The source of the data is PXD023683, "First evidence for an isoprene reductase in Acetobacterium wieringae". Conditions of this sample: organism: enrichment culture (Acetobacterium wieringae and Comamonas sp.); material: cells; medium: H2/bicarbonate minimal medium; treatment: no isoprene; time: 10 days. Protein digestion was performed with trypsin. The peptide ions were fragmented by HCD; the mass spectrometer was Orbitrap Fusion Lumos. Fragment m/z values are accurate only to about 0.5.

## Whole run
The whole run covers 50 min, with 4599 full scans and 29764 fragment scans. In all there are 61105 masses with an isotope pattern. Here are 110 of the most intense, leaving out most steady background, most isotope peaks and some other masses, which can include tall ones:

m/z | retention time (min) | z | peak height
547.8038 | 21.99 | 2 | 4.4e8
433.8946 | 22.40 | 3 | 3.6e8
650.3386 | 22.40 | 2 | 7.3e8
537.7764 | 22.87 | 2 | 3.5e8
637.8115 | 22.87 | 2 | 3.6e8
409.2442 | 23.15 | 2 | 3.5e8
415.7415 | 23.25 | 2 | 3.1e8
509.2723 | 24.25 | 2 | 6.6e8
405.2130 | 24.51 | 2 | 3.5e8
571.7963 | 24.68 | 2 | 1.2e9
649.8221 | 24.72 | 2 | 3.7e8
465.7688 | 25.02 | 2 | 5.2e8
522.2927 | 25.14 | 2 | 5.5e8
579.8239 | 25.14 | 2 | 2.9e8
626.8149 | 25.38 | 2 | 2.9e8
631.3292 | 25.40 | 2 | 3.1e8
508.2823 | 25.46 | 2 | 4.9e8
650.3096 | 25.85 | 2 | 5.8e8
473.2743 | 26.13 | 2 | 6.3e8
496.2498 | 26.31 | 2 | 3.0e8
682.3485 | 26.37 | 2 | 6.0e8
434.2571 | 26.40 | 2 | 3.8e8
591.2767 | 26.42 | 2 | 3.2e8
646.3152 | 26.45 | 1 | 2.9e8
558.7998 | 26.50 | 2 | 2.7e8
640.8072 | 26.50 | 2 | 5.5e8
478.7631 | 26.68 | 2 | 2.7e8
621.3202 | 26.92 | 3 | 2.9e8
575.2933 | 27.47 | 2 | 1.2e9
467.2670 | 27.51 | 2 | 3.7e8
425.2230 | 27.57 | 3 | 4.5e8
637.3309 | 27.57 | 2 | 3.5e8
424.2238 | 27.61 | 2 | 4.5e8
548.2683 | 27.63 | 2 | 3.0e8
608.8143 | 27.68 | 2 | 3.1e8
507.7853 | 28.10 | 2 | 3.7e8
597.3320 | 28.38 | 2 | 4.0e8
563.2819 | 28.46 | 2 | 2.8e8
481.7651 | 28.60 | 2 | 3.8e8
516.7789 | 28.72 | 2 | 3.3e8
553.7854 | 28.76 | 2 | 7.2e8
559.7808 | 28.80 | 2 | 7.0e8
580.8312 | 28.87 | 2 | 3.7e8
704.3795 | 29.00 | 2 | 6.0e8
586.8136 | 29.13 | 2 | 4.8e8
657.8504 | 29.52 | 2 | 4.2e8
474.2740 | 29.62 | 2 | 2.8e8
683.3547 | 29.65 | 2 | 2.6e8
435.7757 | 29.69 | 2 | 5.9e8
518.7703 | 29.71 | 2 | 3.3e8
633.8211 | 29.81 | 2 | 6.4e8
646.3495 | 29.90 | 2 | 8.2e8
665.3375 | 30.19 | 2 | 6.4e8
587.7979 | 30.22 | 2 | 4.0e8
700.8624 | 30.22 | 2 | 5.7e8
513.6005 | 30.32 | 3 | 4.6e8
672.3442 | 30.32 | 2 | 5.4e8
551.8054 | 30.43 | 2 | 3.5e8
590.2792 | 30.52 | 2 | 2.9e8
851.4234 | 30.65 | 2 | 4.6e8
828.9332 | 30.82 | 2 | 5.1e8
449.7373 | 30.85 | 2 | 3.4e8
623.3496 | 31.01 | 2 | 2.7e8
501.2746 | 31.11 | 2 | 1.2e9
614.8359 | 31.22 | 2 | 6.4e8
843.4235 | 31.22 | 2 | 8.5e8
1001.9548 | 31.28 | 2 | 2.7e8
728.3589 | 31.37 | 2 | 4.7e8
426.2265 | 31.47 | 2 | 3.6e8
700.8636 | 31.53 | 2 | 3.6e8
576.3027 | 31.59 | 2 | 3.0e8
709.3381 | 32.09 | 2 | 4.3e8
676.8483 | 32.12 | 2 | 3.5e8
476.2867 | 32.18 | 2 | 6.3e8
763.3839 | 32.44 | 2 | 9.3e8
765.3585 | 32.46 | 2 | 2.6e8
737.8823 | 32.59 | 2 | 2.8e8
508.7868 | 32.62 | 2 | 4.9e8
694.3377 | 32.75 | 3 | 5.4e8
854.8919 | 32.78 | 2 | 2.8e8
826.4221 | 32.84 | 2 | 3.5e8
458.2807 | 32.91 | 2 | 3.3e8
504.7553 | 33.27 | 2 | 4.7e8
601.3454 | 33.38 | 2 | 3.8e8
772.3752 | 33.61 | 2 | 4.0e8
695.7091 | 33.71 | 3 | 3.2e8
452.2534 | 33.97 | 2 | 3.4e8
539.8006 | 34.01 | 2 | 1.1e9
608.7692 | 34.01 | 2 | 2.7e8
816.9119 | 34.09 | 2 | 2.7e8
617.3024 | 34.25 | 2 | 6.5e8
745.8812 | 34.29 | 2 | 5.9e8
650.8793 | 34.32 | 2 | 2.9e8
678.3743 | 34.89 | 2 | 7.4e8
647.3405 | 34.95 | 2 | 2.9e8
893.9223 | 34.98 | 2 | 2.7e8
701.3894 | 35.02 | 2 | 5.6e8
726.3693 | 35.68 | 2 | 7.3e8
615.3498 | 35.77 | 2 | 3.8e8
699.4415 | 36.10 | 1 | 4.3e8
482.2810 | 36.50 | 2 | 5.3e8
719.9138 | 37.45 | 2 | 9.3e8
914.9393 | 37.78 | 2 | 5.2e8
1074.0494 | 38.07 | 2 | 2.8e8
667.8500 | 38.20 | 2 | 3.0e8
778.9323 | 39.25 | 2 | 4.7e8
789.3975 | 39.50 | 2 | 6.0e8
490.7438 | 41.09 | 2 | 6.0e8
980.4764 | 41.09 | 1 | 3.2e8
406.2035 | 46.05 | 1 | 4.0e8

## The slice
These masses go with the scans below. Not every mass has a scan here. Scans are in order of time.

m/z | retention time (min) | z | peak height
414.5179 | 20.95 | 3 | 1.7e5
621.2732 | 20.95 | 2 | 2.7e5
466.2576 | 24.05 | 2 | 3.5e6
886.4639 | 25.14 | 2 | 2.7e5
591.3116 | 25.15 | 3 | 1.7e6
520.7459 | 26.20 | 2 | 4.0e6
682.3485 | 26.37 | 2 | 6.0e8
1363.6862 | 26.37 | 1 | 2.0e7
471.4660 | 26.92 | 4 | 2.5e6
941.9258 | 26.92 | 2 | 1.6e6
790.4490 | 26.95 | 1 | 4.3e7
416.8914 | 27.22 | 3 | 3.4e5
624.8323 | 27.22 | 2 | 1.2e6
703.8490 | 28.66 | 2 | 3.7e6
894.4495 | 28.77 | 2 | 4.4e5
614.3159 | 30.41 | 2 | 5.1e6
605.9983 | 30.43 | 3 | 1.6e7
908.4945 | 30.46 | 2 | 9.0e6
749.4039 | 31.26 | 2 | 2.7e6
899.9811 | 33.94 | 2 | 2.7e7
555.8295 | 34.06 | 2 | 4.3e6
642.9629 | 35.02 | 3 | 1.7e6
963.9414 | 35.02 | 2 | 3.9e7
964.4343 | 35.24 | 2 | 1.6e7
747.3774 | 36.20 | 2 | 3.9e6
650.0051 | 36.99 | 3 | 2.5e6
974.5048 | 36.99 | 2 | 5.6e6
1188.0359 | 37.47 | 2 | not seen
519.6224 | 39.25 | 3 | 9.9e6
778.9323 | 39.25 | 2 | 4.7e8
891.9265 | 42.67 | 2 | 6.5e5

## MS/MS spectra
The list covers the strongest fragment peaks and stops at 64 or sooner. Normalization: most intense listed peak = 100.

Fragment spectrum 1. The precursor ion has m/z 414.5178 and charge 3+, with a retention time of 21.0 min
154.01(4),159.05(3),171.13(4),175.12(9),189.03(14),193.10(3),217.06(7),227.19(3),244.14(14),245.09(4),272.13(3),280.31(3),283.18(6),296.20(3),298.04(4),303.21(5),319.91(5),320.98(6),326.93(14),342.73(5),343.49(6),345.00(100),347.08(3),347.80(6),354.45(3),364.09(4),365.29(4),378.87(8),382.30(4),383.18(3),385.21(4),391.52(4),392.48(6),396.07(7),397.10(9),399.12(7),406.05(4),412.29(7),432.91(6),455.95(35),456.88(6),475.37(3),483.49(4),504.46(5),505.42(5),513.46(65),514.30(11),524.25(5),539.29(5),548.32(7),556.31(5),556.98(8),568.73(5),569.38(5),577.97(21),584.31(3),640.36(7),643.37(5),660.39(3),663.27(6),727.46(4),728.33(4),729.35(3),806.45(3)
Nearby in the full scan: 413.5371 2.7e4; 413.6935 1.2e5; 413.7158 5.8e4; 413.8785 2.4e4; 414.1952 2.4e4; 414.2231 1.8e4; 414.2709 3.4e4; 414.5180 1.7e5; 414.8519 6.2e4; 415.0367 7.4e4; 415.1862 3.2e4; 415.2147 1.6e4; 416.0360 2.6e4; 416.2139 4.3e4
Explained peaks: 175.12 (y1 +R); 455.95 (y7++); 513.46 (y8++ +D); 577.97 (y9++ +E); 217.06 (b2 +SE); 189.03 (a2)
Best candidate: SEDSEEYARR
Probability: 0.99
Runners-up: nothing close

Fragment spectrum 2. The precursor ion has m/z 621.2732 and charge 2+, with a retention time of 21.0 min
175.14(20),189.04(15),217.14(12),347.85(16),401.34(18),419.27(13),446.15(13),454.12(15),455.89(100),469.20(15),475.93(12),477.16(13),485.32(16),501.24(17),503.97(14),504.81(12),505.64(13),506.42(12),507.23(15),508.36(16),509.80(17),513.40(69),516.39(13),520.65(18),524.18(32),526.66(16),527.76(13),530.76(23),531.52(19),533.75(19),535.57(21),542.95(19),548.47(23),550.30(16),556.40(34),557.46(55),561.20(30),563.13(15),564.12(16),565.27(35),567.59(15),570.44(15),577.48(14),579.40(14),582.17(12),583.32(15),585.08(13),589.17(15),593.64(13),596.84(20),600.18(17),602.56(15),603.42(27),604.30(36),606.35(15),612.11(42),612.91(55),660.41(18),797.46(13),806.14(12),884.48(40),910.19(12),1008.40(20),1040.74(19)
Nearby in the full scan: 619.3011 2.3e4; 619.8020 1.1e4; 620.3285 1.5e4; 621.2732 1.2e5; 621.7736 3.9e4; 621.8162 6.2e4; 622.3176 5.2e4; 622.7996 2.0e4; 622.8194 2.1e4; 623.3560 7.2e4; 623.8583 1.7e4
The same neutral mass as scan 1, at another charge and at about the same time. Recurring here: that scan's b2, y1, y7++ and y8++.
Explained peaks: 175.14 (y1 +R); 565.27 (y4 +YAR); 347.85 (y5++ +E); 455.89 (y7++ +SE); 513.40 (y8++ +D); 217.14 (b2 +SE); 419.27 (b4 +DS); 189.04 (a2); 612.11 (prec-H2O++)
Best candidate: SEDSEEYARR
Probability: 0.98
Runners-up: nothing close

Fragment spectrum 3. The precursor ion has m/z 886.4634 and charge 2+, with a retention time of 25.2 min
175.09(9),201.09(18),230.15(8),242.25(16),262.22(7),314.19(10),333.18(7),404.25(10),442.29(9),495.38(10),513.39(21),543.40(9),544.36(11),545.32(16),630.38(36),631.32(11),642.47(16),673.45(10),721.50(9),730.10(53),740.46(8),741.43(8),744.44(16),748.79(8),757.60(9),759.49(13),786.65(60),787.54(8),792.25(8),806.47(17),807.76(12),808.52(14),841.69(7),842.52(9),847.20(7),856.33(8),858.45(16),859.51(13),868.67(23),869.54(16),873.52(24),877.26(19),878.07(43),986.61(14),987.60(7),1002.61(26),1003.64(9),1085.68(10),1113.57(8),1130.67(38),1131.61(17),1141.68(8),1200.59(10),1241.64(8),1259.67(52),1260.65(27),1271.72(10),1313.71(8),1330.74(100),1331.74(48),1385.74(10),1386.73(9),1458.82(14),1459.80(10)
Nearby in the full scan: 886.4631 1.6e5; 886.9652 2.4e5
Explained peaks: 175.09 (y1 +R); 545.32 (y4 +KIE); 673.45 (y5 +Q); 744.44 (y6 +A); 873.52 (y7 +E); 1002.61 (y8 +E); 1130.67 (y9 +Q); 1259.67 (y10 +E); 630.38 (y10++); 1330.74 (y11 +A); 1458.82 (y12 +K); 730.10 (y12++); 786.65 (y13++ +L); 201.09 (b2 +AE); 314.19 (b3 +L); 442.29 (b4 +K); 513.39 (b5 +A); 642.47 (b6 +E); 1113.57 (y9-NH3); 1241.64 (y10-H2O); 1313.71 (y11-NH3); 495.38 (b5-H2O); 1003.64 (y8 isotope); 1131.61 (y9 isotope); 1260.65 (y10 isotope); 1331.74 (y11 isotope); 1459.80 (y12 isotope)
Best candidate: AELKAEQEEAQKIER
Probability: 0.99
Runners-up: nothing close

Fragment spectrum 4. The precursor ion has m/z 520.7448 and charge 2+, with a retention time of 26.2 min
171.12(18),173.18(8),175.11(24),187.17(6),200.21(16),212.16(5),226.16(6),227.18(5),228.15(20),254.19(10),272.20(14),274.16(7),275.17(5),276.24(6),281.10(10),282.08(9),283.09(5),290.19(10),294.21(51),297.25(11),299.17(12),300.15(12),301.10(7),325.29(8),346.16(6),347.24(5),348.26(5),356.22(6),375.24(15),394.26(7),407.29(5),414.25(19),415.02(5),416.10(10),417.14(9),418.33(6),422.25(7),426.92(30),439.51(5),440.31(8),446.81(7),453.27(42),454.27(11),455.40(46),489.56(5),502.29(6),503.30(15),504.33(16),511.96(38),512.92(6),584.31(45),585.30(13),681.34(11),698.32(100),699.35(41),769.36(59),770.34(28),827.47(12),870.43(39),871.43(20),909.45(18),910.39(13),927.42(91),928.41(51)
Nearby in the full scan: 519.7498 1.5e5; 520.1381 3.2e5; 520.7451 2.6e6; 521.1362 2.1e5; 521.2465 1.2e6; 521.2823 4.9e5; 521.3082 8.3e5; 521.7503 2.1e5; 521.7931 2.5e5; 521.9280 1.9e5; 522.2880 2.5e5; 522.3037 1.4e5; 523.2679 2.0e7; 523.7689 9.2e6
Explained peaks: 175.11 (y1 +R); 290.19 (y2 +D); 453.27 (y3 +Y); 584.31 (y4 +M); 698.32 (y5 +N); 769.36 (y6 +A); 870.43 (y7 +T); 927.42 (y8 +G); 171.12 (b2 +LG); 272.20 (b3 +T); 681.34 (y5-NH3); 909.45 (y8-H2O); 254.19 (b3-H2O); 325.29 (b4-H2O); 440.31 (b5-NH3); 511.96 (prec-H2O++); 454.27 (y3 isotope); 585.30 (y4 isotope); 699.35 (y5 isotope); 770.34 (y6 isotope); 871.43 (y7 isotope); 928.41 (y8 isotope)
Best candidate: LGTANMYDR
Probability: 0.99
Runners-up: nothing close

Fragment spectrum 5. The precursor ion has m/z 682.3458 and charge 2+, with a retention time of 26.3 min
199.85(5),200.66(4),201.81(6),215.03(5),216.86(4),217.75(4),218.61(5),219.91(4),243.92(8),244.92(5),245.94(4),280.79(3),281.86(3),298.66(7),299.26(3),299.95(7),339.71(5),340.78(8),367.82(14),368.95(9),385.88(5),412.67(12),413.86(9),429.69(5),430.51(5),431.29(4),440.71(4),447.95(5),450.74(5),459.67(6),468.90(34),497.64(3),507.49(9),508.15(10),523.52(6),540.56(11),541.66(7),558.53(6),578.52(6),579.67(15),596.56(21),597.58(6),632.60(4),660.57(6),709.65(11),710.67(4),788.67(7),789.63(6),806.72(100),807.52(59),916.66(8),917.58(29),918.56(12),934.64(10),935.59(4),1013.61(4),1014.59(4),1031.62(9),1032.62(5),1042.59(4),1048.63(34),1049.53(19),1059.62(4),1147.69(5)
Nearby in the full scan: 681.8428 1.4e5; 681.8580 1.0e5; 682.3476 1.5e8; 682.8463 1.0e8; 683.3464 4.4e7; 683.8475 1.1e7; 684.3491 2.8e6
Explained peaks: 596.56 (y5); 709.65 (y6 +I); 806.72 (y7 +P); 934.64 (y8 +Q); 1048.63 (y9 +N); 1147.69 (y10 +V); 430.51 (b4); 558.53 (b5 +Q); 578.52 (y5-H2O); 788.67 (y7-H2O); 916.66 (y8-H2O); 917.58 (y8-NH3); 1031.62 (y9-NH3); 540.56 (b5-H2O); 597.58 (y5 isotope); 710.67 (y6 isotope); 918.56 (y8-NH3 isotope); 935.59 (y8 isotope); 1032.62 (y9-NH3 isotope); 1049.53 (y9 isotope)
Best candidate: ESVNQPIQTGYK
Probability: 0.99
Runners-up: nothing close

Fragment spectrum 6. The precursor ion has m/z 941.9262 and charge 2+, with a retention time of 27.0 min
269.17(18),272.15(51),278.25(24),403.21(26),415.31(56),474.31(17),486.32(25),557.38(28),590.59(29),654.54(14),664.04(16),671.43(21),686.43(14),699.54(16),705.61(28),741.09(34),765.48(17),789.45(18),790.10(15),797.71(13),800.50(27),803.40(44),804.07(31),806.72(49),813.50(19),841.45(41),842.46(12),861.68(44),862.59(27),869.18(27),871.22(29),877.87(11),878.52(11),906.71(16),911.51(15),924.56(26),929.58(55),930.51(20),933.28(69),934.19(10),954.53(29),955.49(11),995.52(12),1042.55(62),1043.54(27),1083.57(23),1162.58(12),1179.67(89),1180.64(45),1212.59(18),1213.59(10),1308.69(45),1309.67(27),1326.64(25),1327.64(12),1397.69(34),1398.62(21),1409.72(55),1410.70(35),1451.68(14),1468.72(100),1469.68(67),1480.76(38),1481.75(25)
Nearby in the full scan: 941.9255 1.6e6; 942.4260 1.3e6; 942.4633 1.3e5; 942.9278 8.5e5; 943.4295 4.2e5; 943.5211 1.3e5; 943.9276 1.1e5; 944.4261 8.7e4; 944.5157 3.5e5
Explained peaks: 278.25 (y2 +MK); 415.31 (y3 +H); 486.32 (y4 +A); 557.38 (y5 +A); 671.43 (y6 +N); 800.50 (y7 +E); 929.58 (y8 +E); 1042.55 (y9 +L); 1179.67 (y10 +H); 590.59 (y10++); 1308.69 (y11 +E); 1409.72 (y12 +T); 705.61 (y12++); 1480.76 (y13 +A); 741.09 (y13++); 806.72 (y14++ +M); 871.22 (y15++ +E); 906.71 (y16++ +A); 272.15 (b3 +AAE); 403.21 (b4 +M); 474.31 (b5 +A); 841.45 (b8 +TEH); 954.53 (b9 +L); 1083.57 (b10 +E); 1212.59 (b11 +E); 1326.64 (b12 +N); 664.04 (b12++); 1397.69 (b13 +A); 699.54 (b13++); 1468.72 (b14 +A); 803.40 (b15++ +H); 869.18 (b16++ +M); 911.51 (y8-H2O); 1162.58 (y10-NH3); 686.43 (b7-H2O); 1451.68 (b14-NH3); 933.28 (prec-H2O++); 842.46 (b8 isotope); 930.51 (y8 isotope); 955.49 (b9 isotope); 1043.54 (y9 isotope); 1180.64 (y10 isotope); 1213.59 (b11 isotope); 1327.64 (b12 isotope); 1398.62 (b13 isotope); 1410.70 (y12 isotope); 1469.68 (b14 isotope); 1481.75 (y13 isotope)
Best candidate: AAEMATEHLEENAAHMK
Probability: 0.99
Runners-up: nothing close

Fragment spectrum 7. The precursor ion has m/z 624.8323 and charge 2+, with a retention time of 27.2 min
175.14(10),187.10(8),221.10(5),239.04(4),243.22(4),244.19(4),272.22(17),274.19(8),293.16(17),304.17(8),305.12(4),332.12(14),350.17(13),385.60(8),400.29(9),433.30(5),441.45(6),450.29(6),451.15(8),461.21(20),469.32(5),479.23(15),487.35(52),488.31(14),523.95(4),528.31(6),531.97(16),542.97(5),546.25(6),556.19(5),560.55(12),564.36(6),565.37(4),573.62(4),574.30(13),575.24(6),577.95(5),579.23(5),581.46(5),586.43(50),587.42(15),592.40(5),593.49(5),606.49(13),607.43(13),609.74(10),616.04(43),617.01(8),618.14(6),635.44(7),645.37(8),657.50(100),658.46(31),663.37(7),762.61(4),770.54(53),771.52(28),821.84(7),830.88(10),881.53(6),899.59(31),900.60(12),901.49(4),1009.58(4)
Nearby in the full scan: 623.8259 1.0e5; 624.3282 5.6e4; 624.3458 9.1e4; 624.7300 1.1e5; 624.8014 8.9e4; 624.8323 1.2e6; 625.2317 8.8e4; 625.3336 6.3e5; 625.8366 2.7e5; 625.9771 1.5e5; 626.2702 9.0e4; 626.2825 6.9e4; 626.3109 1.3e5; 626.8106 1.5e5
Explained peaks: 175.14 (y1 +R); 272.22 (y2 +P); 400.29 (y3 +K); 487.35 (y4 +S); 586.43 (y5 +V); 657.50 (y6 +A); 770.54 (y7 +L); 899.59 (y8 +E); 450.29 (y8++); 531.97 (y9++ +Y); 560.55 (y10++ +G); 187.10 (b2 +EG); 350.17 (b3 +Y); 479.23 (b4 +E); 592.40 (b5 +L); 663.37 (b6 +A); 469.32 (y4-H2O); 881.53 (y8-H2O); 332.12 (b3-H2O); 461.21 (b4-H2O); 574.30 (b5-H2O); 645.37 (b6-H2O); 451.15 (a4); 564.36 (a5); 635.44 (a6); 616.04 (prec-H2O++); 488.31 (y4 isotope); 575.24 (b5-H2O isotope); 587.42 (y5 isotope); 658.46 (y6 isotope); 771.52 (y7 isotope); 900.60 (y8 isotope)
Best candidate: EGYELAVSKPR
Probability: 0.99
Runners-up: nothing close

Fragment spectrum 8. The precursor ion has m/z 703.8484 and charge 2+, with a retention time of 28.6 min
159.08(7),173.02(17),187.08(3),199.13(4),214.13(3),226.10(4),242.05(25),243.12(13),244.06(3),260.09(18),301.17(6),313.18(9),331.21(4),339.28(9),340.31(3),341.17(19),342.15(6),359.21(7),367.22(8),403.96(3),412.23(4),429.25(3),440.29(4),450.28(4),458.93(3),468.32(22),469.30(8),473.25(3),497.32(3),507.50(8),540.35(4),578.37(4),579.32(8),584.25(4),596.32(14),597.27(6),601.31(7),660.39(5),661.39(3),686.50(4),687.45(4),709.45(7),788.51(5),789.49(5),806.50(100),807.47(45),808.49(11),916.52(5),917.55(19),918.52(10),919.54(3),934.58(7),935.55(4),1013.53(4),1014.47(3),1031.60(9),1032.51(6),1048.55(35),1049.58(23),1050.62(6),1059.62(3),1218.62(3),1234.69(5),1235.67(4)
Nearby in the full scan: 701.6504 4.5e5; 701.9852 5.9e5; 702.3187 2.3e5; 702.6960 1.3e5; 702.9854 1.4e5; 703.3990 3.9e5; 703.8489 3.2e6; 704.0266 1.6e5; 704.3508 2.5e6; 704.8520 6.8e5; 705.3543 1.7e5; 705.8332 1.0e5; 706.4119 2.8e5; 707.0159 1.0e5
Against scan 5, the neutral mass is about 43.01 Da heavier. Recurring here: scan 5's y5, y6, y7, y8 and y9. Moved by the same mass: that scan's b4 to 473.25, b5 to 601.31.
Explained peaks: 367.22 (y3 +GYK); 468.32 (y4 +T); 596.32 (y5 +Q); 709.45 (y6 +I); 806.50 (y7 +P); 403.96 (y7++); 934.58 (y8 +Q); 1048.55 (y9 +N); 1234.69 (y11 +SV); 173.02 (b1 +[Carbamyl]-E); 260.09 (b2 +S); 359.21 (b3 +V); 473.25 (b4 +N); 601.31 (b5 +Q); 450.28 (y4-H2O); 578.37 (y5-H2O); 579.32 (y5-NH3); 788.51 (y7-H2O); 789.49 (y7-NH3); 916.52 (y8-H2O); 917.55 (y8-NH3); 1031.60 (y9-NH3); 242.05 (b2-H2O); 341.17 (b3-H2O); 584.25 (b5-NH3); 331.21 (a3); 469.30 (y4 isotope); 597.27 (y5 isotope); 807.47 (y7 isotope); 918.52 (y8-NH3 isotope); 935.55 (y8 isotope); 1032.51 (y9-NH3 isotope); 1049.58 (y9 isotope); 1235.67 (y11 isotope)
Best candidate: [Carbamyl]-ESVNQPIQTGYK
Probability: 0.90
Runners-up: nothing close

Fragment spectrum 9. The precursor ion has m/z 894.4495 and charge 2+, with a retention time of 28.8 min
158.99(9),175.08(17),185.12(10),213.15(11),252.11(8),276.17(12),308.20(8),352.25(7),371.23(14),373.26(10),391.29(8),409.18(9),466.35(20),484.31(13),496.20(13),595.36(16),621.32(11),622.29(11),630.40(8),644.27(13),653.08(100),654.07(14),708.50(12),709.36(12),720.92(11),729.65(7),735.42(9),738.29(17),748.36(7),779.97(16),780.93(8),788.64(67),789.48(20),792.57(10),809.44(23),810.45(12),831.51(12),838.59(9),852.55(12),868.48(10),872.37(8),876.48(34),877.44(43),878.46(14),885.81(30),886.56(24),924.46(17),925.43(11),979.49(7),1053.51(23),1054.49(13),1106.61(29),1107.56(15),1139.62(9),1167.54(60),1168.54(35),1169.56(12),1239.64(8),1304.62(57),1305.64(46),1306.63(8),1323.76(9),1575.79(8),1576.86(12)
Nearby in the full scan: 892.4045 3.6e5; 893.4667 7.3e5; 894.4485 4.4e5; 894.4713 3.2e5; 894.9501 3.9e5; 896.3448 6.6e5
Explained peaks: 175.08 (y1 +R); 595.36 (y4 +EQY); 708.50 (y5 +I); 809.44 (y6 +T); 924.46 (y7 +D); 1053.51 (y8 +E); 1167.54 (y9 +N); 1304.62 (y10 +H); 653.08 (y10++); 1575.79 (y13 +TGI); 788.64 (y13++); 213.15 (b2 +LV); 371.23 (b4 +TG); 484.31 (b5 +I); 621.32 (b6 +H); 735.42 (b7 +N); 979.49 (b9 +ED); 185.12 (a2); 466.35 (b5-H2O or y3); 885.81 (prec-H2O++); 810.45 (y6 isotope); 925.43 (y7 isotope); 1054.49 (y8 isotope); 1168.54 (y9 isotope); 1305.64 (y10 isotope)
Best candidate: LVTGIHNEDTIEQYR
Probability: 0.99
Runners-up: nothing close

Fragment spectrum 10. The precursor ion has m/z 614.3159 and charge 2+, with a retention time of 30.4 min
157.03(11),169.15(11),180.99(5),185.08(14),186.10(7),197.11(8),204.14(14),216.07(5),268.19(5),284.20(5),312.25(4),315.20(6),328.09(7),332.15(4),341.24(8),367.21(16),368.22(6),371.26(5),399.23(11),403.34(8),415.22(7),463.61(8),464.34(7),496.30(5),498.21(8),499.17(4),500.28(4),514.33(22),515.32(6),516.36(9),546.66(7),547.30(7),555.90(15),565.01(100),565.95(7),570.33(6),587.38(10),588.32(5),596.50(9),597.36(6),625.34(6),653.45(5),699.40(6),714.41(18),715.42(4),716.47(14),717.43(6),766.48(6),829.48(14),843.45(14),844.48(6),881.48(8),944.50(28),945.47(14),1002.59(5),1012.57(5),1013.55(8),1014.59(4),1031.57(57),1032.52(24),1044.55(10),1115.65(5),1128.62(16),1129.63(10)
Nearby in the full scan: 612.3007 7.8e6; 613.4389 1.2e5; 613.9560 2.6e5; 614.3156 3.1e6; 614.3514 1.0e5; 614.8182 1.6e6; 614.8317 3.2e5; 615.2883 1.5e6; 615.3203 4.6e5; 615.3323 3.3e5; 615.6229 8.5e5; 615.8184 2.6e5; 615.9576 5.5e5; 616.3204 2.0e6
Explained peaks: 204.14 (y2 +GK); 843.45 (y7); 944.50 (y8 +T); 1031.57 (y9 +S); 516.36 (y9++); 1128.62 (y10 +P); 565.01 (y10++); 197.11 (b2 +VP); 284.20 (b3 +S); 1013.55 (y9-H2O); 555.90 (y10-H2O++); 169.15 (a2); 587.38 (a6); 367.21 (y3 or b4-H2O); 514.33 (y4 or b5); 714.41 (y6 or b7); 844.48 (y7 isotope); 945.47 (y8 isotope); 1032.52 (y9 isotope); 1129.63 (y10 isotope)
Best candidate: VPSTETVFYGK
Probability: 0.99
Runners-up: nothing close

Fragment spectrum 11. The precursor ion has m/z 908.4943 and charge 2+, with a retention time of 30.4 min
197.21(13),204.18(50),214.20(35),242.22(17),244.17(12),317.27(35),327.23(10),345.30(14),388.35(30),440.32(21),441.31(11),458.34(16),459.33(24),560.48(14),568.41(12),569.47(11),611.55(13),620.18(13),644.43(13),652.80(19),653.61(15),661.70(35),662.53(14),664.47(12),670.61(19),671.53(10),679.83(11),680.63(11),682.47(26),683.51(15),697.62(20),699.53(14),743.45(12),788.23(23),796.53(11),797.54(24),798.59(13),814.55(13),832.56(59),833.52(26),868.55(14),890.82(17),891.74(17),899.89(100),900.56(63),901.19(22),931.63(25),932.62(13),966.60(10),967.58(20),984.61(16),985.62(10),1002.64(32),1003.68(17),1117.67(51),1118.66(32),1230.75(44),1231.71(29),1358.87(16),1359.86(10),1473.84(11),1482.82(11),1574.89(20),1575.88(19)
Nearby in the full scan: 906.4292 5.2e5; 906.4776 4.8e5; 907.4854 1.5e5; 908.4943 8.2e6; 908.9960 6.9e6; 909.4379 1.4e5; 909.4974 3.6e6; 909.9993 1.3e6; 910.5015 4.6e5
Explained peaks: 204.18 (y2 +GK); 317.27 (y3 +I); 388.35 (y4 +A); 459.33 (y5 +A); 560.48 (y6 +T); 832.56 (y9 +GNT); 931.63 (y10 +V); 1002.64 (y11 +A); 1117.67 (y12 +D); 1230.75 (y13 +L); 1358.87 (y14 +K); 1473.84 (y15 +D); 1574.89 (y16 +T); 788.23 (y16++); 242.22 (b2 +QI); 458.34 (b4 +TD); 699.53 (b6 +KL); 814.55 (b7 +D); 984.61 (b9 +AV); 644.43 (y7-NH3); 440.32 (b4-H2O); 568.41 (b5-H2O); 682.47 (b6-NH3); 796.53 (b7-H2O); 797.54 (b7-NH3); 868.55 (b8-NH3); 966.60 (b9-H2O); 967.58 (b9-NH3); 1482.82 (b15-NH3); 214.20 (a2); 899.89 (prec-H2O++); 683.51 (b6-NH3 isotope); 798.59 (b7-NH3 isotope); 833.52 (y9 isotope); 932.62 (y10 isotope); 1003.68 (y11 isotope); 1118.66 (y12 isotope); 1231.71 (y13 isotope); 1359.86 (y14 isotope); 1575.88 (y16 isotope)
Best candidate: QITDKLDAVGNTTAAIGK
Probability: 0.99
Runners-up: nothing close

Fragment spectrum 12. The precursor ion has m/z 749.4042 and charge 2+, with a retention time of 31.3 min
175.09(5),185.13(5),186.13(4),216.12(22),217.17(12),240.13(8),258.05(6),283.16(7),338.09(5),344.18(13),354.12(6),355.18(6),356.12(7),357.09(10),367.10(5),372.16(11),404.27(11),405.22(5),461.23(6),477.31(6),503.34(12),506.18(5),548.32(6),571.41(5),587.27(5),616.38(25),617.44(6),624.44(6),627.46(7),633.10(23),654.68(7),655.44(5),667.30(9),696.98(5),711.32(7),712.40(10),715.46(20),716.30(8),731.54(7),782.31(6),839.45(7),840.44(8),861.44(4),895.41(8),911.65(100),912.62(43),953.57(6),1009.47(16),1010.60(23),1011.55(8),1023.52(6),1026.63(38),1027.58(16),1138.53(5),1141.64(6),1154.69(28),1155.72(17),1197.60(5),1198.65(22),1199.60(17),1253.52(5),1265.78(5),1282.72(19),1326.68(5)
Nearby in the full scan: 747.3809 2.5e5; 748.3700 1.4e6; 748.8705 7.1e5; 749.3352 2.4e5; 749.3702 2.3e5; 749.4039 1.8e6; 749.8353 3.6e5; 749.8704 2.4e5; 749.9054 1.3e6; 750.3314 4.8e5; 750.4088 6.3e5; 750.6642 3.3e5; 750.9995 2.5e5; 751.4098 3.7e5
Explained peaks: 175.09 (y1 +R); 404.27 (y4 +SAA); 503.34 (y5 +V); 616.38 (y6 +I); 715.46 (y7 +V); 911.65 (y9 +PV); 1026.63 (y10 +D); 1154.69 (y11 +Q); 1282.72 (y12 +Q); 216.12 (b2 +SQ); 344.18 (b3 +Q); 587.27 (b5 +QD); 1265.78 (y12-NH3); 633.10 (y12-H2O++); 667.30 (b6-NH3); 617.44 (y6 isotope); 716.30 (y7 isotope); 912.62 (y9 isotope); 1027.58 (y10 isotope); 1155.72 (y11 isotope)
Best candidate: SQQQDPVVIVSAAR
Probability: 0.99
Runners-up: nothing close

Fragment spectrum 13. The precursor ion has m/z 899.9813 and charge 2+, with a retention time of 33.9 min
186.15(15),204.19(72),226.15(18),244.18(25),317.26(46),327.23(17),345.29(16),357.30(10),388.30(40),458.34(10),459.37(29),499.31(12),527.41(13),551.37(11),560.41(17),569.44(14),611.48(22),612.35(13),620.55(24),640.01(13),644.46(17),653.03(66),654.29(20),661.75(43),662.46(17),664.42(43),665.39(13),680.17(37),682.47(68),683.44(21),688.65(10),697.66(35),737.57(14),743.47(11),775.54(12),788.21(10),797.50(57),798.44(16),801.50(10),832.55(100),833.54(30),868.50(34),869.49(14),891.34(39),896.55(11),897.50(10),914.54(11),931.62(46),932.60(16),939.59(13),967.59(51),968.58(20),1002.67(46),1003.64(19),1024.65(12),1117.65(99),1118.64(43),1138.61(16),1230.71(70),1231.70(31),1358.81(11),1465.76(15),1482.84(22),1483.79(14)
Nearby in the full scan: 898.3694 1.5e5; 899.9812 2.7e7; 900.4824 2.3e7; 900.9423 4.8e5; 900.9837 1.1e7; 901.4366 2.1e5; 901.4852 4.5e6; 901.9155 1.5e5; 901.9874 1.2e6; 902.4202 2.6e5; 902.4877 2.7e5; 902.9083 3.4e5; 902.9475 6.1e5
Compared with scan 11, the neutral mass is about 17.03 Da lighter. Shared peaks include scan 11's y6, y9, y10, y11, y12, y13, y14 and y16++. Moved by the same mass: that scan's b6 to 682.47, b7 to 797.50, b9 to 967.59.
Explained peaks: 204.19 (y2 +GK); 317.26 (y3 +I); 388.30 (y4 +A); 459.37 (y5 +A); 560.41 (y6 +T); 775.54 (y8 +NT); 832.55 (y9 +G); 931.62 (y10 +V); 1002.67 (y11 +A); 1117.65 (y12 +D); 1230.71 (y13 +L); 1358.81 (y14 +K); 680.17 (y14++); 737.57 (y15++ +D); 788.21 (y16++ +T); 569.44 (b5); 682.47 (b6 +L); 797.50 (b7 +D); 868.50 (b8 +A); 967.59 (b9 +V); 1024.65 (b10 +G); 1138.61 (b11 +N); 620.55 (b12++ +T); 1482.84 (b15 +TAA); 186.15 (y2-H2O); 644.46 (y7-NH3); 914.54 (y10-NH3); 551.37 (b5-H2O); 664.42 (b6-H2O); 1465.76 (b15-NH3); 939.59 (a9); 891.34 (prec-H2O++); 683.44 (b6 isotope); 798.44 (b7 isotope); 833.54 (y9 isotope); 869.49 (b8 isotope); 932.60 (y10 isotope); 968.58 (b9 isotope); 1003.64 (y11 isotope); 1118.64 (y12 isotope); 1231.70 (y13 isotope); 1483.79 (b15 isotope)
Best candidate: [Gln->pyro-Glu]-QITDKLDAVGNTTAAIGK
Probability: 0.99
Runners-up: nothing close

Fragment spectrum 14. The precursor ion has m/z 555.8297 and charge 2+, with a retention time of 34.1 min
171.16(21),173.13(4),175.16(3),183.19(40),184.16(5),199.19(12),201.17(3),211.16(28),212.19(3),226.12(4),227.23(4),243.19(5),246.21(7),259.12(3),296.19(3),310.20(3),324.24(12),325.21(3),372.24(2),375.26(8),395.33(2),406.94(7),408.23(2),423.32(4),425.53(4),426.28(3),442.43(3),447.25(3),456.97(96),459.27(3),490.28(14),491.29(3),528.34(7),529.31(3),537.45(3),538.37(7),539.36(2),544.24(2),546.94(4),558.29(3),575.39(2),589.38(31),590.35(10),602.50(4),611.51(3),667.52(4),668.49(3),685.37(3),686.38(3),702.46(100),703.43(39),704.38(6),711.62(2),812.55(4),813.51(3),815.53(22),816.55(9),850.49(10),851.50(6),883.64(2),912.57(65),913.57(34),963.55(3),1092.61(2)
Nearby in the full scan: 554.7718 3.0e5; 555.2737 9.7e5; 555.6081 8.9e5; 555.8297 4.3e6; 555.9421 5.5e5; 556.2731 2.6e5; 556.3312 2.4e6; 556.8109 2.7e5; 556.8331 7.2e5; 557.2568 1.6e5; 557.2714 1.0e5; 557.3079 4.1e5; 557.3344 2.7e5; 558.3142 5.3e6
Explained peaks: 175.16 (y1 +R); 246.21 (y2 +A); 375.26 (y3 +E); 490.28 (y4 +D); 589.38 (y5 +V); 702.46 (y6 +L); 815.53 (y7 +I); 912.57 (y8 +P); 456.97 (y8++); 199.19 (b2 +VV); 296.19 (b3 +P); 685.37 (y6-NH3); 171.16 (a2); 546.94 (prec-H2O++); 491.29 (y4 isotope); 590.35 (y5 isotope); 703.43 (y6 isotope); 816.55 (y7 isotope); 913.57 (y8 isotope)
Best candidate: VVPILVDEAR
Probability: 0.99
Runners-up: nothing close

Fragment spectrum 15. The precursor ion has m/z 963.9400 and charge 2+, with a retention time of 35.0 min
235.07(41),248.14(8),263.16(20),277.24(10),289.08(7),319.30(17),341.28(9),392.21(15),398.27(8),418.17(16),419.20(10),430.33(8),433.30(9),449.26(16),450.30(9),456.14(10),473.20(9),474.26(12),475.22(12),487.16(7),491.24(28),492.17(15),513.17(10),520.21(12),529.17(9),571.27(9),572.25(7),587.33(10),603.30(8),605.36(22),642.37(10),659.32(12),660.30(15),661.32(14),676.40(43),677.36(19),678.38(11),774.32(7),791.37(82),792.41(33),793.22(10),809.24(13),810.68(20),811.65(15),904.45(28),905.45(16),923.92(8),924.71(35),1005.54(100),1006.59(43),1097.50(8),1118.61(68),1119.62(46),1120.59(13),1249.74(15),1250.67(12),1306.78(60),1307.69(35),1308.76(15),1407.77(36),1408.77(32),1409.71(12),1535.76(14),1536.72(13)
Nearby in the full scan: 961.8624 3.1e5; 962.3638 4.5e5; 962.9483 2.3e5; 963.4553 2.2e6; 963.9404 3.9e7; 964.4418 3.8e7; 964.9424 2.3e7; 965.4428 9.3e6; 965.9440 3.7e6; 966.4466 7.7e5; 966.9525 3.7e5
Explained peaks: 248.14 (y2 +TK); 319.30 (y3 +A); 491.24 (y5 +GD); 605.36 (y6 +N); 676.40 (y7 +A); 1005.54 (y10 +TID); 1118.61 (y11 +I); 1249.74 (y12 +M); 1306.78 (y13 +G); 1407.77 (y14 +T); 1535.76 (y16 +GA); 263.16 (b2 +DF); 392.21 (b3 +E); 449.26 (b4 +G); 520.21 (b5 +A); 678.38 (b7 +TG); 809.24 (b8 +M); 474.26 (y5-NH3); 587.33 (y6-H2O); 659.32 (y7-NH3); 774.32 (y8-NH3); 603.30 (b6-H2O); 660.30 (b7-H2O); 235.07 (a2); 791.37 (y8 or b8-H2O); 904.45 (y9 or b9-H2O); 677.36 (y7 isotope); 1006.59 (y10 isotope); 1119.62 (y11 isotope); 1250.67 (y12 isotope); 1307.69 (y13 isotope); 1408.77 (y14 isotope); 1536.72 (y16 isotope)
Best candidate: DFEGATGMITIDANGDATK
Probability: 0.99
Runners-up: nothing close

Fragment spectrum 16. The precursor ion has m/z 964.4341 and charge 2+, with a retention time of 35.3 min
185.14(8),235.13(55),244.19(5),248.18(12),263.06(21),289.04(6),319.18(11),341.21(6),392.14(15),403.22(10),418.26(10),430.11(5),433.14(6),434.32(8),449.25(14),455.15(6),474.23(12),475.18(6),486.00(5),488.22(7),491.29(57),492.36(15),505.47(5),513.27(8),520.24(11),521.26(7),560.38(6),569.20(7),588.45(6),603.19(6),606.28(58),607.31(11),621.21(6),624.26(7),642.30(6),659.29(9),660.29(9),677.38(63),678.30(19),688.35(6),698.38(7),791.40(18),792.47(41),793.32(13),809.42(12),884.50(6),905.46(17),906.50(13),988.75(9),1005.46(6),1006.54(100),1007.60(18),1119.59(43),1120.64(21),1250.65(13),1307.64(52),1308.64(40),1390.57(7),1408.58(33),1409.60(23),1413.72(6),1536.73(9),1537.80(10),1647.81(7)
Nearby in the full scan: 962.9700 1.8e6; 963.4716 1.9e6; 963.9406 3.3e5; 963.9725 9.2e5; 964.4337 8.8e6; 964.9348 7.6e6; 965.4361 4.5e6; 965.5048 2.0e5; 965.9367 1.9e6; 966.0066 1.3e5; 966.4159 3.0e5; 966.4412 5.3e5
Compared with scan 15, the neutral mass is about 0.99 Da heavier. Recurring here: scan 15's b3, b4, b5, b7, b8, y2, y3 and y5.
Explained peaks: 248.18 (y2 +TK); 319.18 (y3 +A); 434.32 (y4 +D); 491.29 (y5 +G); 606.28 (y6 +N[Deamidated]); 677.38 (y7 +A); 792.47 (y8 +D); 905.46 (y9 +I); 1006.54 (y10 +T); 1119.59 (y11 +I); 560.38 (y11++); 1250.65 (y12 +M); 1307.64 (y13 +G); 1408.58 (y14 +T); 1536.73 (y16 +GA); 263.06 (b2 +DF); 392.14 (b3 +E); 449.25 (b4 +G); 520.24 (b5 +A); 621.21 (b6 +T); 678.30 (b7 +G); 809.42 (b8 +M); 474.23 (y5-NH3); 588.45 (y6-H2O); 659.29 (y7-H2O); 1390.57 (y14-H2O); 1647.81 (y17-H2O); 603.19 (b6-H2O); 791.40 (b8-H2O); 1005.46 (b10-H2O); 235.13 (a2); 660.29 (b7-H2O or y7-NH3); 492.36 (y5 isotope); 607.31 (y6 isotope); 793.32 (y8 isotope); 906.50 (y9 isotope); 1007.60 (y10 isotope); 1120.64 (y11 isotope); 1308.64 (y13 isotope); 1409.60 (y14 isotope); 1537.80 (y16 isotope)
Best candidate: DFEGATGMITIDAN[Deamidated]GDATK
Probability: 0.95
Runners-up: nothing close

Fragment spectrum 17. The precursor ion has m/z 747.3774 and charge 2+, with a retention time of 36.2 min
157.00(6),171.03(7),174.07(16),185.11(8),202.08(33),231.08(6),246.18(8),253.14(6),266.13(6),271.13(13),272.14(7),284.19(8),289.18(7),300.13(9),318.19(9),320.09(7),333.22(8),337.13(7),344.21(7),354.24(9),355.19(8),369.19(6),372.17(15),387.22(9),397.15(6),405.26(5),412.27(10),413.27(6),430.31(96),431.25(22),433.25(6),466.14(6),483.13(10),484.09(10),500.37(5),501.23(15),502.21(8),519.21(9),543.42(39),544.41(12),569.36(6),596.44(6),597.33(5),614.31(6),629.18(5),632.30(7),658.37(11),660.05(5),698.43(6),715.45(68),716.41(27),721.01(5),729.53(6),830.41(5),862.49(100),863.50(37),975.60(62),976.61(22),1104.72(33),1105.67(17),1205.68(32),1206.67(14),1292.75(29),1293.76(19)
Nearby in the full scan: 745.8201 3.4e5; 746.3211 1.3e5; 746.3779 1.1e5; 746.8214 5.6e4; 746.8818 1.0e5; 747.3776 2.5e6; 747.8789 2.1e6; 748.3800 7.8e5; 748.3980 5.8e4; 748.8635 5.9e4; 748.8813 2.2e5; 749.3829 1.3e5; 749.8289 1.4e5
Explained peaks: 246.18 (y2 +VK); 333.22 (y3 +S); 430.31 (y4 +P); 543.42 (y5 +L); 658.37 (y6 +D); 715.45 (y7 +G); 862.49 (y8 +F); 975.60 (y9 +L); 1104.72 (y10 +E); 1205.68 (y11 +T); 1292.75 (y12 +S); 202.08 (b2 +NS); 289.18 (b3 +S); 519.21 (b5 +TE); 632.30 (b6 +L); 412.27 (y4-H2O); 698.43 (y7-NH3); 185.11 (b2-NH3); 271.13 (b3-H2O); 372.17 (b4-H2O); 501.23 (b5-H2O); 614.31 (b6-H2O); 174.07 (a2); 431.25 (y4 isotope); 544.41 (y5 isotope); 716.41 (y7 isotope); 863.50 (y8 isotope); 976.61 (y9 isotope); 1105.67 (y10 isotope); 1206.67 (y11 isotope); 1293.76 (y12 isotope)
Best candidate: NSSTELFGDLPSVK
Probability: 0.99
Runners-up: nothing close

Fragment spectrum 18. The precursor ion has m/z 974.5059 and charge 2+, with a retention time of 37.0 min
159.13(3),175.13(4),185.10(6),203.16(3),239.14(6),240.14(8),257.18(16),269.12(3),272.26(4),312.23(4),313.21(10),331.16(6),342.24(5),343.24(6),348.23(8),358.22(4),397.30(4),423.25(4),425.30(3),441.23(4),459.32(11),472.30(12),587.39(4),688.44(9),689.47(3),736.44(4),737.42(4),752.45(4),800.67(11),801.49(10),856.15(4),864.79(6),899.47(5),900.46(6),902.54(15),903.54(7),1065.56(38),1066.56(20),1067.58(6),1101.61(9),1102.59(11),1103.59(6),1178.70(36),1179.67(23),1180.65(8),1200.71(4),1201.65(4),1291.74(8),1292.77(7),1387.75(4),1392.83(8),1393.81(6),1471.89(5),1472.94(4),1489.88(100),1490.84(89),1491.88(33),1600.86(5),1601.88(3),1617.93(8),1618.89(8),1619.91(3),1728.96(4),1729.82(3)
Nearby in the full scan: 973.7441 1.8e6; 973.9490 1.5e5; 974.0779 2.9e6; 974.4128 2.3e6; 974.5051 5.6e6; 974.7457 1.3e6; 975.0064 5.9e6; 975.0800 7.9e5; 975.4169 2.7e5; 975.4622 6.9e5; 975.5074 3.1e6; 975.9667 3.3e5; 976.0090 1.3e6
Explained peaks: 272.26 (y2 +PR); 343.24 (y3 +A); 472.30 (y4 +E); 587.39 (y5 +D); 688.44 (y6 +T); 801.49 (y7 +L); 902.54 (y8 +T); 1065.56 (y9 +Y); 1178.70 (y10 +I); 1291.74 (y11 +I); 1392.83 (y12 +T); 1489.88 (y13 +P); 1617.93 (y14 +Q); 203.16 (b2 +TT); 331.16 (b3 +Q); 459.32 (b4 +Q); 1471.89 (y13-H2O); 736.44 (y13-H2O++); 1600.86 (y14-NH3); 800.67 (y14-H2O++); 1728.96 (y15-NH3); 185.10 (b2-H2O); 313.21 (b3-H2O); 441.23 (b4-H2O); 752.45 (b7-H2O); 689.47 (y6 isotope); 903.54 (y8 isotope); 1066.56 (y9 isotope); 1179.67 (y10 isotope); 1292.77 (y11 isotope); 1393.81 (y12 isotope); 1472.94 (y13-H2O isotope); 1490.84 (y13 isotope); 1601.88 (y14-NH3 isotope); 1618.89 (y14 isotope); 1729.82 (y15-NH3 isotope)
Best candidate: TTQQPTIIYTLTDEAPR
Probability: 0.99
Runners-up: nothing close

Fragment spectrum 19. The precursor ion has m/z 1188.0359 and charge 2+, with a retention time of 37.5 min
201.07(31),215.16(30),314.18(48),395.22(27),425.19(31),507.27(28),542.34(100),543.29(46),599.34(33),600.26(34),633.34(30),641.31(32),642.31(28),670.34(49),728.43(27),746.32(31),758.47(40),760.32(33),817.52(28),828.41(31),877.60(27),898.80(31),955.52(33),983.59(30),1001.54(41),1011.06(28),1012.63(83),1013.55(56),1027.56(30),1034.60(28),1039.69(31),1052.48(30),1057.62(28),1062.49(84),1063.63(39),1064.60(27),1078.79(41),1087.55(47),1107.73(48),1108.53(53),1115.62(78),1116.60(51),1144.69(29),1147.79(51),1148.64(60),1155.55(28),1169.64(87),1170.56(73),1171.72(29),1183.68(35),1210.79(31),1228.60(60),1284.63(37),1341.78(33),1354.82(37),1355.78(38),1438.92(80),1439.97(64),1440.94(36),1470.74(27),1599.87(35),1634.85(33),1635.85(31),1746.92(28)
Explained peaks: 395.22 (y3 +FTK); 542.34 (y4 +F); 599.34 (y5 +G); 670.34 (y6 +A); 1001.54 (y9 +SED); 1115.62 (y10 +N); 1228.60 (y11 +L); 1341.78 (y12 +I); 1470.74 (y13 +E); 1599.87 (y14 +E); 1746.92 (y15 +M[Oxidation]); 1034.60 (b9); 425.19 (b4-H2O); 215.16 (a2); 877.60 (a8); 543.29 (y4 isotope); 1116.60 (y10 isotope)
Best candidate: ELEAADM[Oxidation]EEILNSEDAGFFTK
Probability: 0.98
Runners-up: nothing close

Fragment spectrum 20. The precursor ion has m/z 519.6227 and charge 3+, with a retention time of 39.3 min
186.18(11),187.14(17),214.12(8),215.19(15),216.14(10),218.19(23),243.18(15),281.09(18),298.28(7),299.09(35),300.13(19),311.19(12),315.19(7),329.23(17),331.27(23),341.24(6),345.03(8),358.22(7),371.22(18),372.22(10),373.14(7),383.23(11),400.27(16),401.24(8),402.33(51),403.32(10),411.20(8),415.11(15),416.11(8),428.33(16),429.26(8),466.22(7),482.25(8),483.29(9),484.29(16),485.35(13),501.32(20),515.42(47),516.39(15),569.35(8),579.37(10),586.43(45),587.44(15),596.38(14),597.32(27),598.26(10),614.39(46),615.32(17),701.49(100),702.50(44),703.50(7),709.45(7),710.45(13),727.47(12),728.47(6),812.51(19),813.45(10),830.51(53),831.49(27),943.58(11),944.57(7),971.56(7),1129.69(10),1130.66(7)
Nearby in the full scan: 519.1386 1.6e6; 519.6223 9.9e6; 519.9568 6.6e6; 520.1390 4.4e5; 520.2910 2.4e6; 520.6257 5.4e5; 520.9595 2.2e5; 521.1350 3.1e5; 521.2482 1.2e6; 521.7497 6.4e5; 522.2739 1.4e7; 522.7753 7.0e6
Explained peaks: 218.19 (y2 +AK); 331.27 (y3 +L); 402.33 (y4 +A); 515.42 (y5 +L); 586.43 (y6 +A); 701.49 (y7 +D); 830.51 (y8 +E); 943.58 (y9 +L); 1129.69 (y11 +GE); 215.19 (b2 +IT); 329.23 (b3 +N); 428.33 (b4 +V); 614.39 (b6 +GE); 727.47 (b7 +L); 971.56 (b9 +ED); 812.51 (y8-H2O); 311.19 (b3-H2O); 411.20 (b4-NH3); 596.38 (b6-H2O); 597.32 (b6-NH3); 709.45 (b7-H2O); 710.45 (b7-NH3); 187.14 (a2); 400.27 (a4); 403.32 (y4 isotope); 516.39 (y5 isotope); 587.44 (y6 isotope); 598.26 (b6-NH3 isotope); 615.32 (b6 isotope); 702.50 (y7 isotope); 728.47 (b7 isotope); 813.45 (y8-H2O isotope); 831.49 (y8 isotope); 944.57 (y9 isotope); 1130.66 (y11 isotope)
Best candidate: ITNVGELEDALALAK
Probability: 0.99
Runners-up: nothing close

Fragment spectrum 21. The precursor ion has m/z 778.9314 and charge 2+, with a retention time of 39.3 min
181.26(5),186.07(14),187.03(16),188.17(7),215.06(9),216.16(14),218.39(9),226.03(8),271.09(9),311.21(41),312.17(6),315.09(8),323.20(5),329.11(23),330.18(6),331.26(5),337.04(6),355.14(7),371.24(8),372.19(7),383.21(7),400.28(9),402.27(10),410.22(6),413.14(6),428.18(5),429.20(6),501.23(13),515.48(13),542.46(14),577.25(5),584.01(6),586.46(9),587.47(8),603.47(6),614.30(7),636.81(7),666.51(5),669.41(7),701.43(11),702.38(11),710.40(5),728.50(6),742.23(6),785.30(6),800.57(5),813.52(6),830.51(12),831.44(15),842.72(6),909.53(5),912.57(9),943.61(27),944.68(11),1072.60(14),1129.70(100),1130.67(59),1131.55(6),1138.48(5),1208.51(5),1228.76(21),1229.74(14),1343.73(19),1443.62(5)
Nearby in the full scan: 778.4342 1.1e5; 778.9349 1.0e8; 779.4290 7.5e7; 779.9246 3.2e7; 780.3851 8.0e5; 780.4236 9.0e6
Same neutral mass as scan 20, at another charge and at about the same time. The peaks in common include that scan's y3, y4, y5, y6, y7, y8, y9 and y11.
Explained peaks: 218.39 (y2 +AK); 331.26 (y3 +L); 402.27 (y4 +A); 515.48 (y5 +L); 586.46 (y6 +A); 701.43 (y7 +D); 830.51 (y8 +E); 943.61 (y9 +L); 1072.60 (y10 +E); 1129.70 (y11 +G); 1228.76 (y12 +V); 215.06 (b2 +IT); 329.11 (b3 +N); 428.18 (b4 +V); 614.30 (b6 +GE); 813.52 (y8-NH3); 311.21 (b3-H2O); 410.22 (b4-H2O); 710.40 (b7-NH3); 400.28 (a4); 944.68 (y9 isotope); 1130.67 (y11 isotope); 1229.74 (y12 isotope)
Best candidate: ITNVGELEDALALAK
Probability: 0.99
Runners-up: nothing close

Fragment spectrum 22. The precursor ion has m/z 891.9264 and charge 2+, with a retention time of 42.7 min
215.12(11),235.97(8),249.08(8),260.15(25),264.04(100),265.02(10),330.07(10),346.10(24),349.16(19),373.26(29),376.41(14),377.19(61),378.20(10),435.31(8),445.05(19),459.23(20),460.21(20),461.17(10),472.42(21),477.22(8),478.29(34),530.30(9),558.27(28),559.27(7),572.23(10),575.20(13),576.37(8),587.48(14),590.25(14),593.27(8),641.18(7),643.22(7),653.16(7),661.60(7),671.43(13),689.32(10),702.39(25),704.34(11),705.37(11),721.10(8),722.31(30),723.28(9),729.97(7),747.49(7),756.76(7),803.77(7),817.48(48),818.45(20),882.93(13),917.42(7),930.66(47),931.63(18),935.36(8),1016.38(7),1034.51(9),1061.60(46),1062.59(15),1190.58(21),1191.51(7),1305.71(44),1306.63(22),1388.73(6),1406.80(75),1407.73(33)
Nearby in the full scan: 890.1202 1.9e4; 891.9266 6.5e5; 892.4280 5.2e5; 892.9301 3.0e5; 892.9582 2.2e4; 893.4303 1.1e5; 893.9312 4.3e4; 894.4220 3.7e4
Explained peaks: 260.15 (y2 +LK); 373.26 (y3 +I); 472.42 (y4 +V); 587.48 (y5 +D); 702.39 (y6 +D); 817.48 (y7 +D); 930.66 (y8 +L); 1061.60 (y9 +M); 1190.58 (y10 +E); 1305.71 (y11 +D); 1406.80 (y12 +T); 264.04 (b2 +[Carbamyl]-GY); 377.19 (b3 +I); 478.29 (b4 +T); 593.27 (b5 +D); 722.31 (b6 +E); 1388.73 (y12-H2O); 460.21 (b4-H2O); 575.20 (b5-H2O); 704.34 (b6-H2O); 349.16 (a3); 882.93 (prec-H2O++); 378.20 (b3 isotope); 723.28 (b6 isotope); 818.45 (y7 isotope); 931.63 (y8 isotope); 1062.59 (y9 isotope); 1191.51 (y10 isotope); 1306.63 (y11 isotope); 1407.73 (y12 isotope)
Best candidate: [Carbamyl]-GYITDEMLDDDVILK
Probability: 0.85
Runners-up: nothing close

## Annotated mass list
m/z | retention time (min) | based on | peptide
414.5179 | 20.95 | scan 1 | SEDSEEYARR
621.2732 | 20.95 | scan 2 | SEDSEEYARR
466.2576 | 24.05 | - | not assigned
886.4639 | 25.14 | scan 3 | AELKAEQEEAQKIER
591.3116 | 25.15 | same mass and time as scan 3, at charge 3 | AELKAEQEEAQKIER
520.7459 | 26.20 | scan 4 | LGTANMYDR
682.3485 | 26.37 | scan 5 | ESVNQPIQTGYK
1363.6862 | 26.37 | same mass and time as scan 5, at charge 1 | ESVNQPIQTGYK
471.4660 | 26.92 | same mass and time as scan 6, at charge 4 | AAEMATEHLEENAAHMK
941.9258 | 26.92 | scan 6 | AAEMATEHLEENAAHMK
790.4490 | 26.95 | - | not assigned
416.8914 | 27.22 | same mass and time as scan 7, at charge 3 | EGYELAVSKPR
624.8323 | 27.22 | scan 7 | EGYELAVSKPR
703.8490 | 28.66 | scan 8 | [Carbamyl]-ESVNQPIQTGYK
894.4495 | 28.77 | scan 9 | LVTGIHNEDTIEQYR
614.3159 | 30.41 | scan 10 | VPSTETVFYGK
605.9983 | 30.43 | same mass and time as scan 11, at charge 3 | QITDKLDAVGNTTAAIGK
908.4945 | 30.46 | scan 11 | QITDKLDAVGNTTAAIGK
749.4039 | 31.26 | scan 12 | SQQQDPVVIVSAAR
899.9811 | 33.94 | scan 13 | [Gln->pyro-Glu]-QITDKLDAVGNTTAAIGK
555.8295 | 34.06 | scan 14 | VVPILVDEAR
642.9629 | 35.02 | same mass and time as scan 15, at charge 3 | DFEGATGMITIDANGDATK
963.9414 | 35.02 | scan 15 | DFEGATGMITIDANGDATK
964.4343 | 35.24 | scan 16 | DFEGATGMITIDAN[Deamidated]GDATK
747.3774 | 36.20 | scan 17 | NSSTELFGDLPSVK
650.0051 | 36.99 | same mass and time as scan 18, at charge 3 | TTQQPTIIYTLTDEAPR
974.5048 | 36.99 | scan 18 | TTQQPTIIYTLTDEAPR
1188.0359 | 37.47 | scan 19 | ELEAADM[Oxidation]EEILNSEDAGFFTK
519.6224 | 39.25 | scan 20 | ITNVGELEDALALAK
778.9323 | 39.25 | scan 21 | ITNVGELEDALALAK
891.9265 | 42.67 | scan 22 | [Carbamyl]-GYITDEMLDDDVILK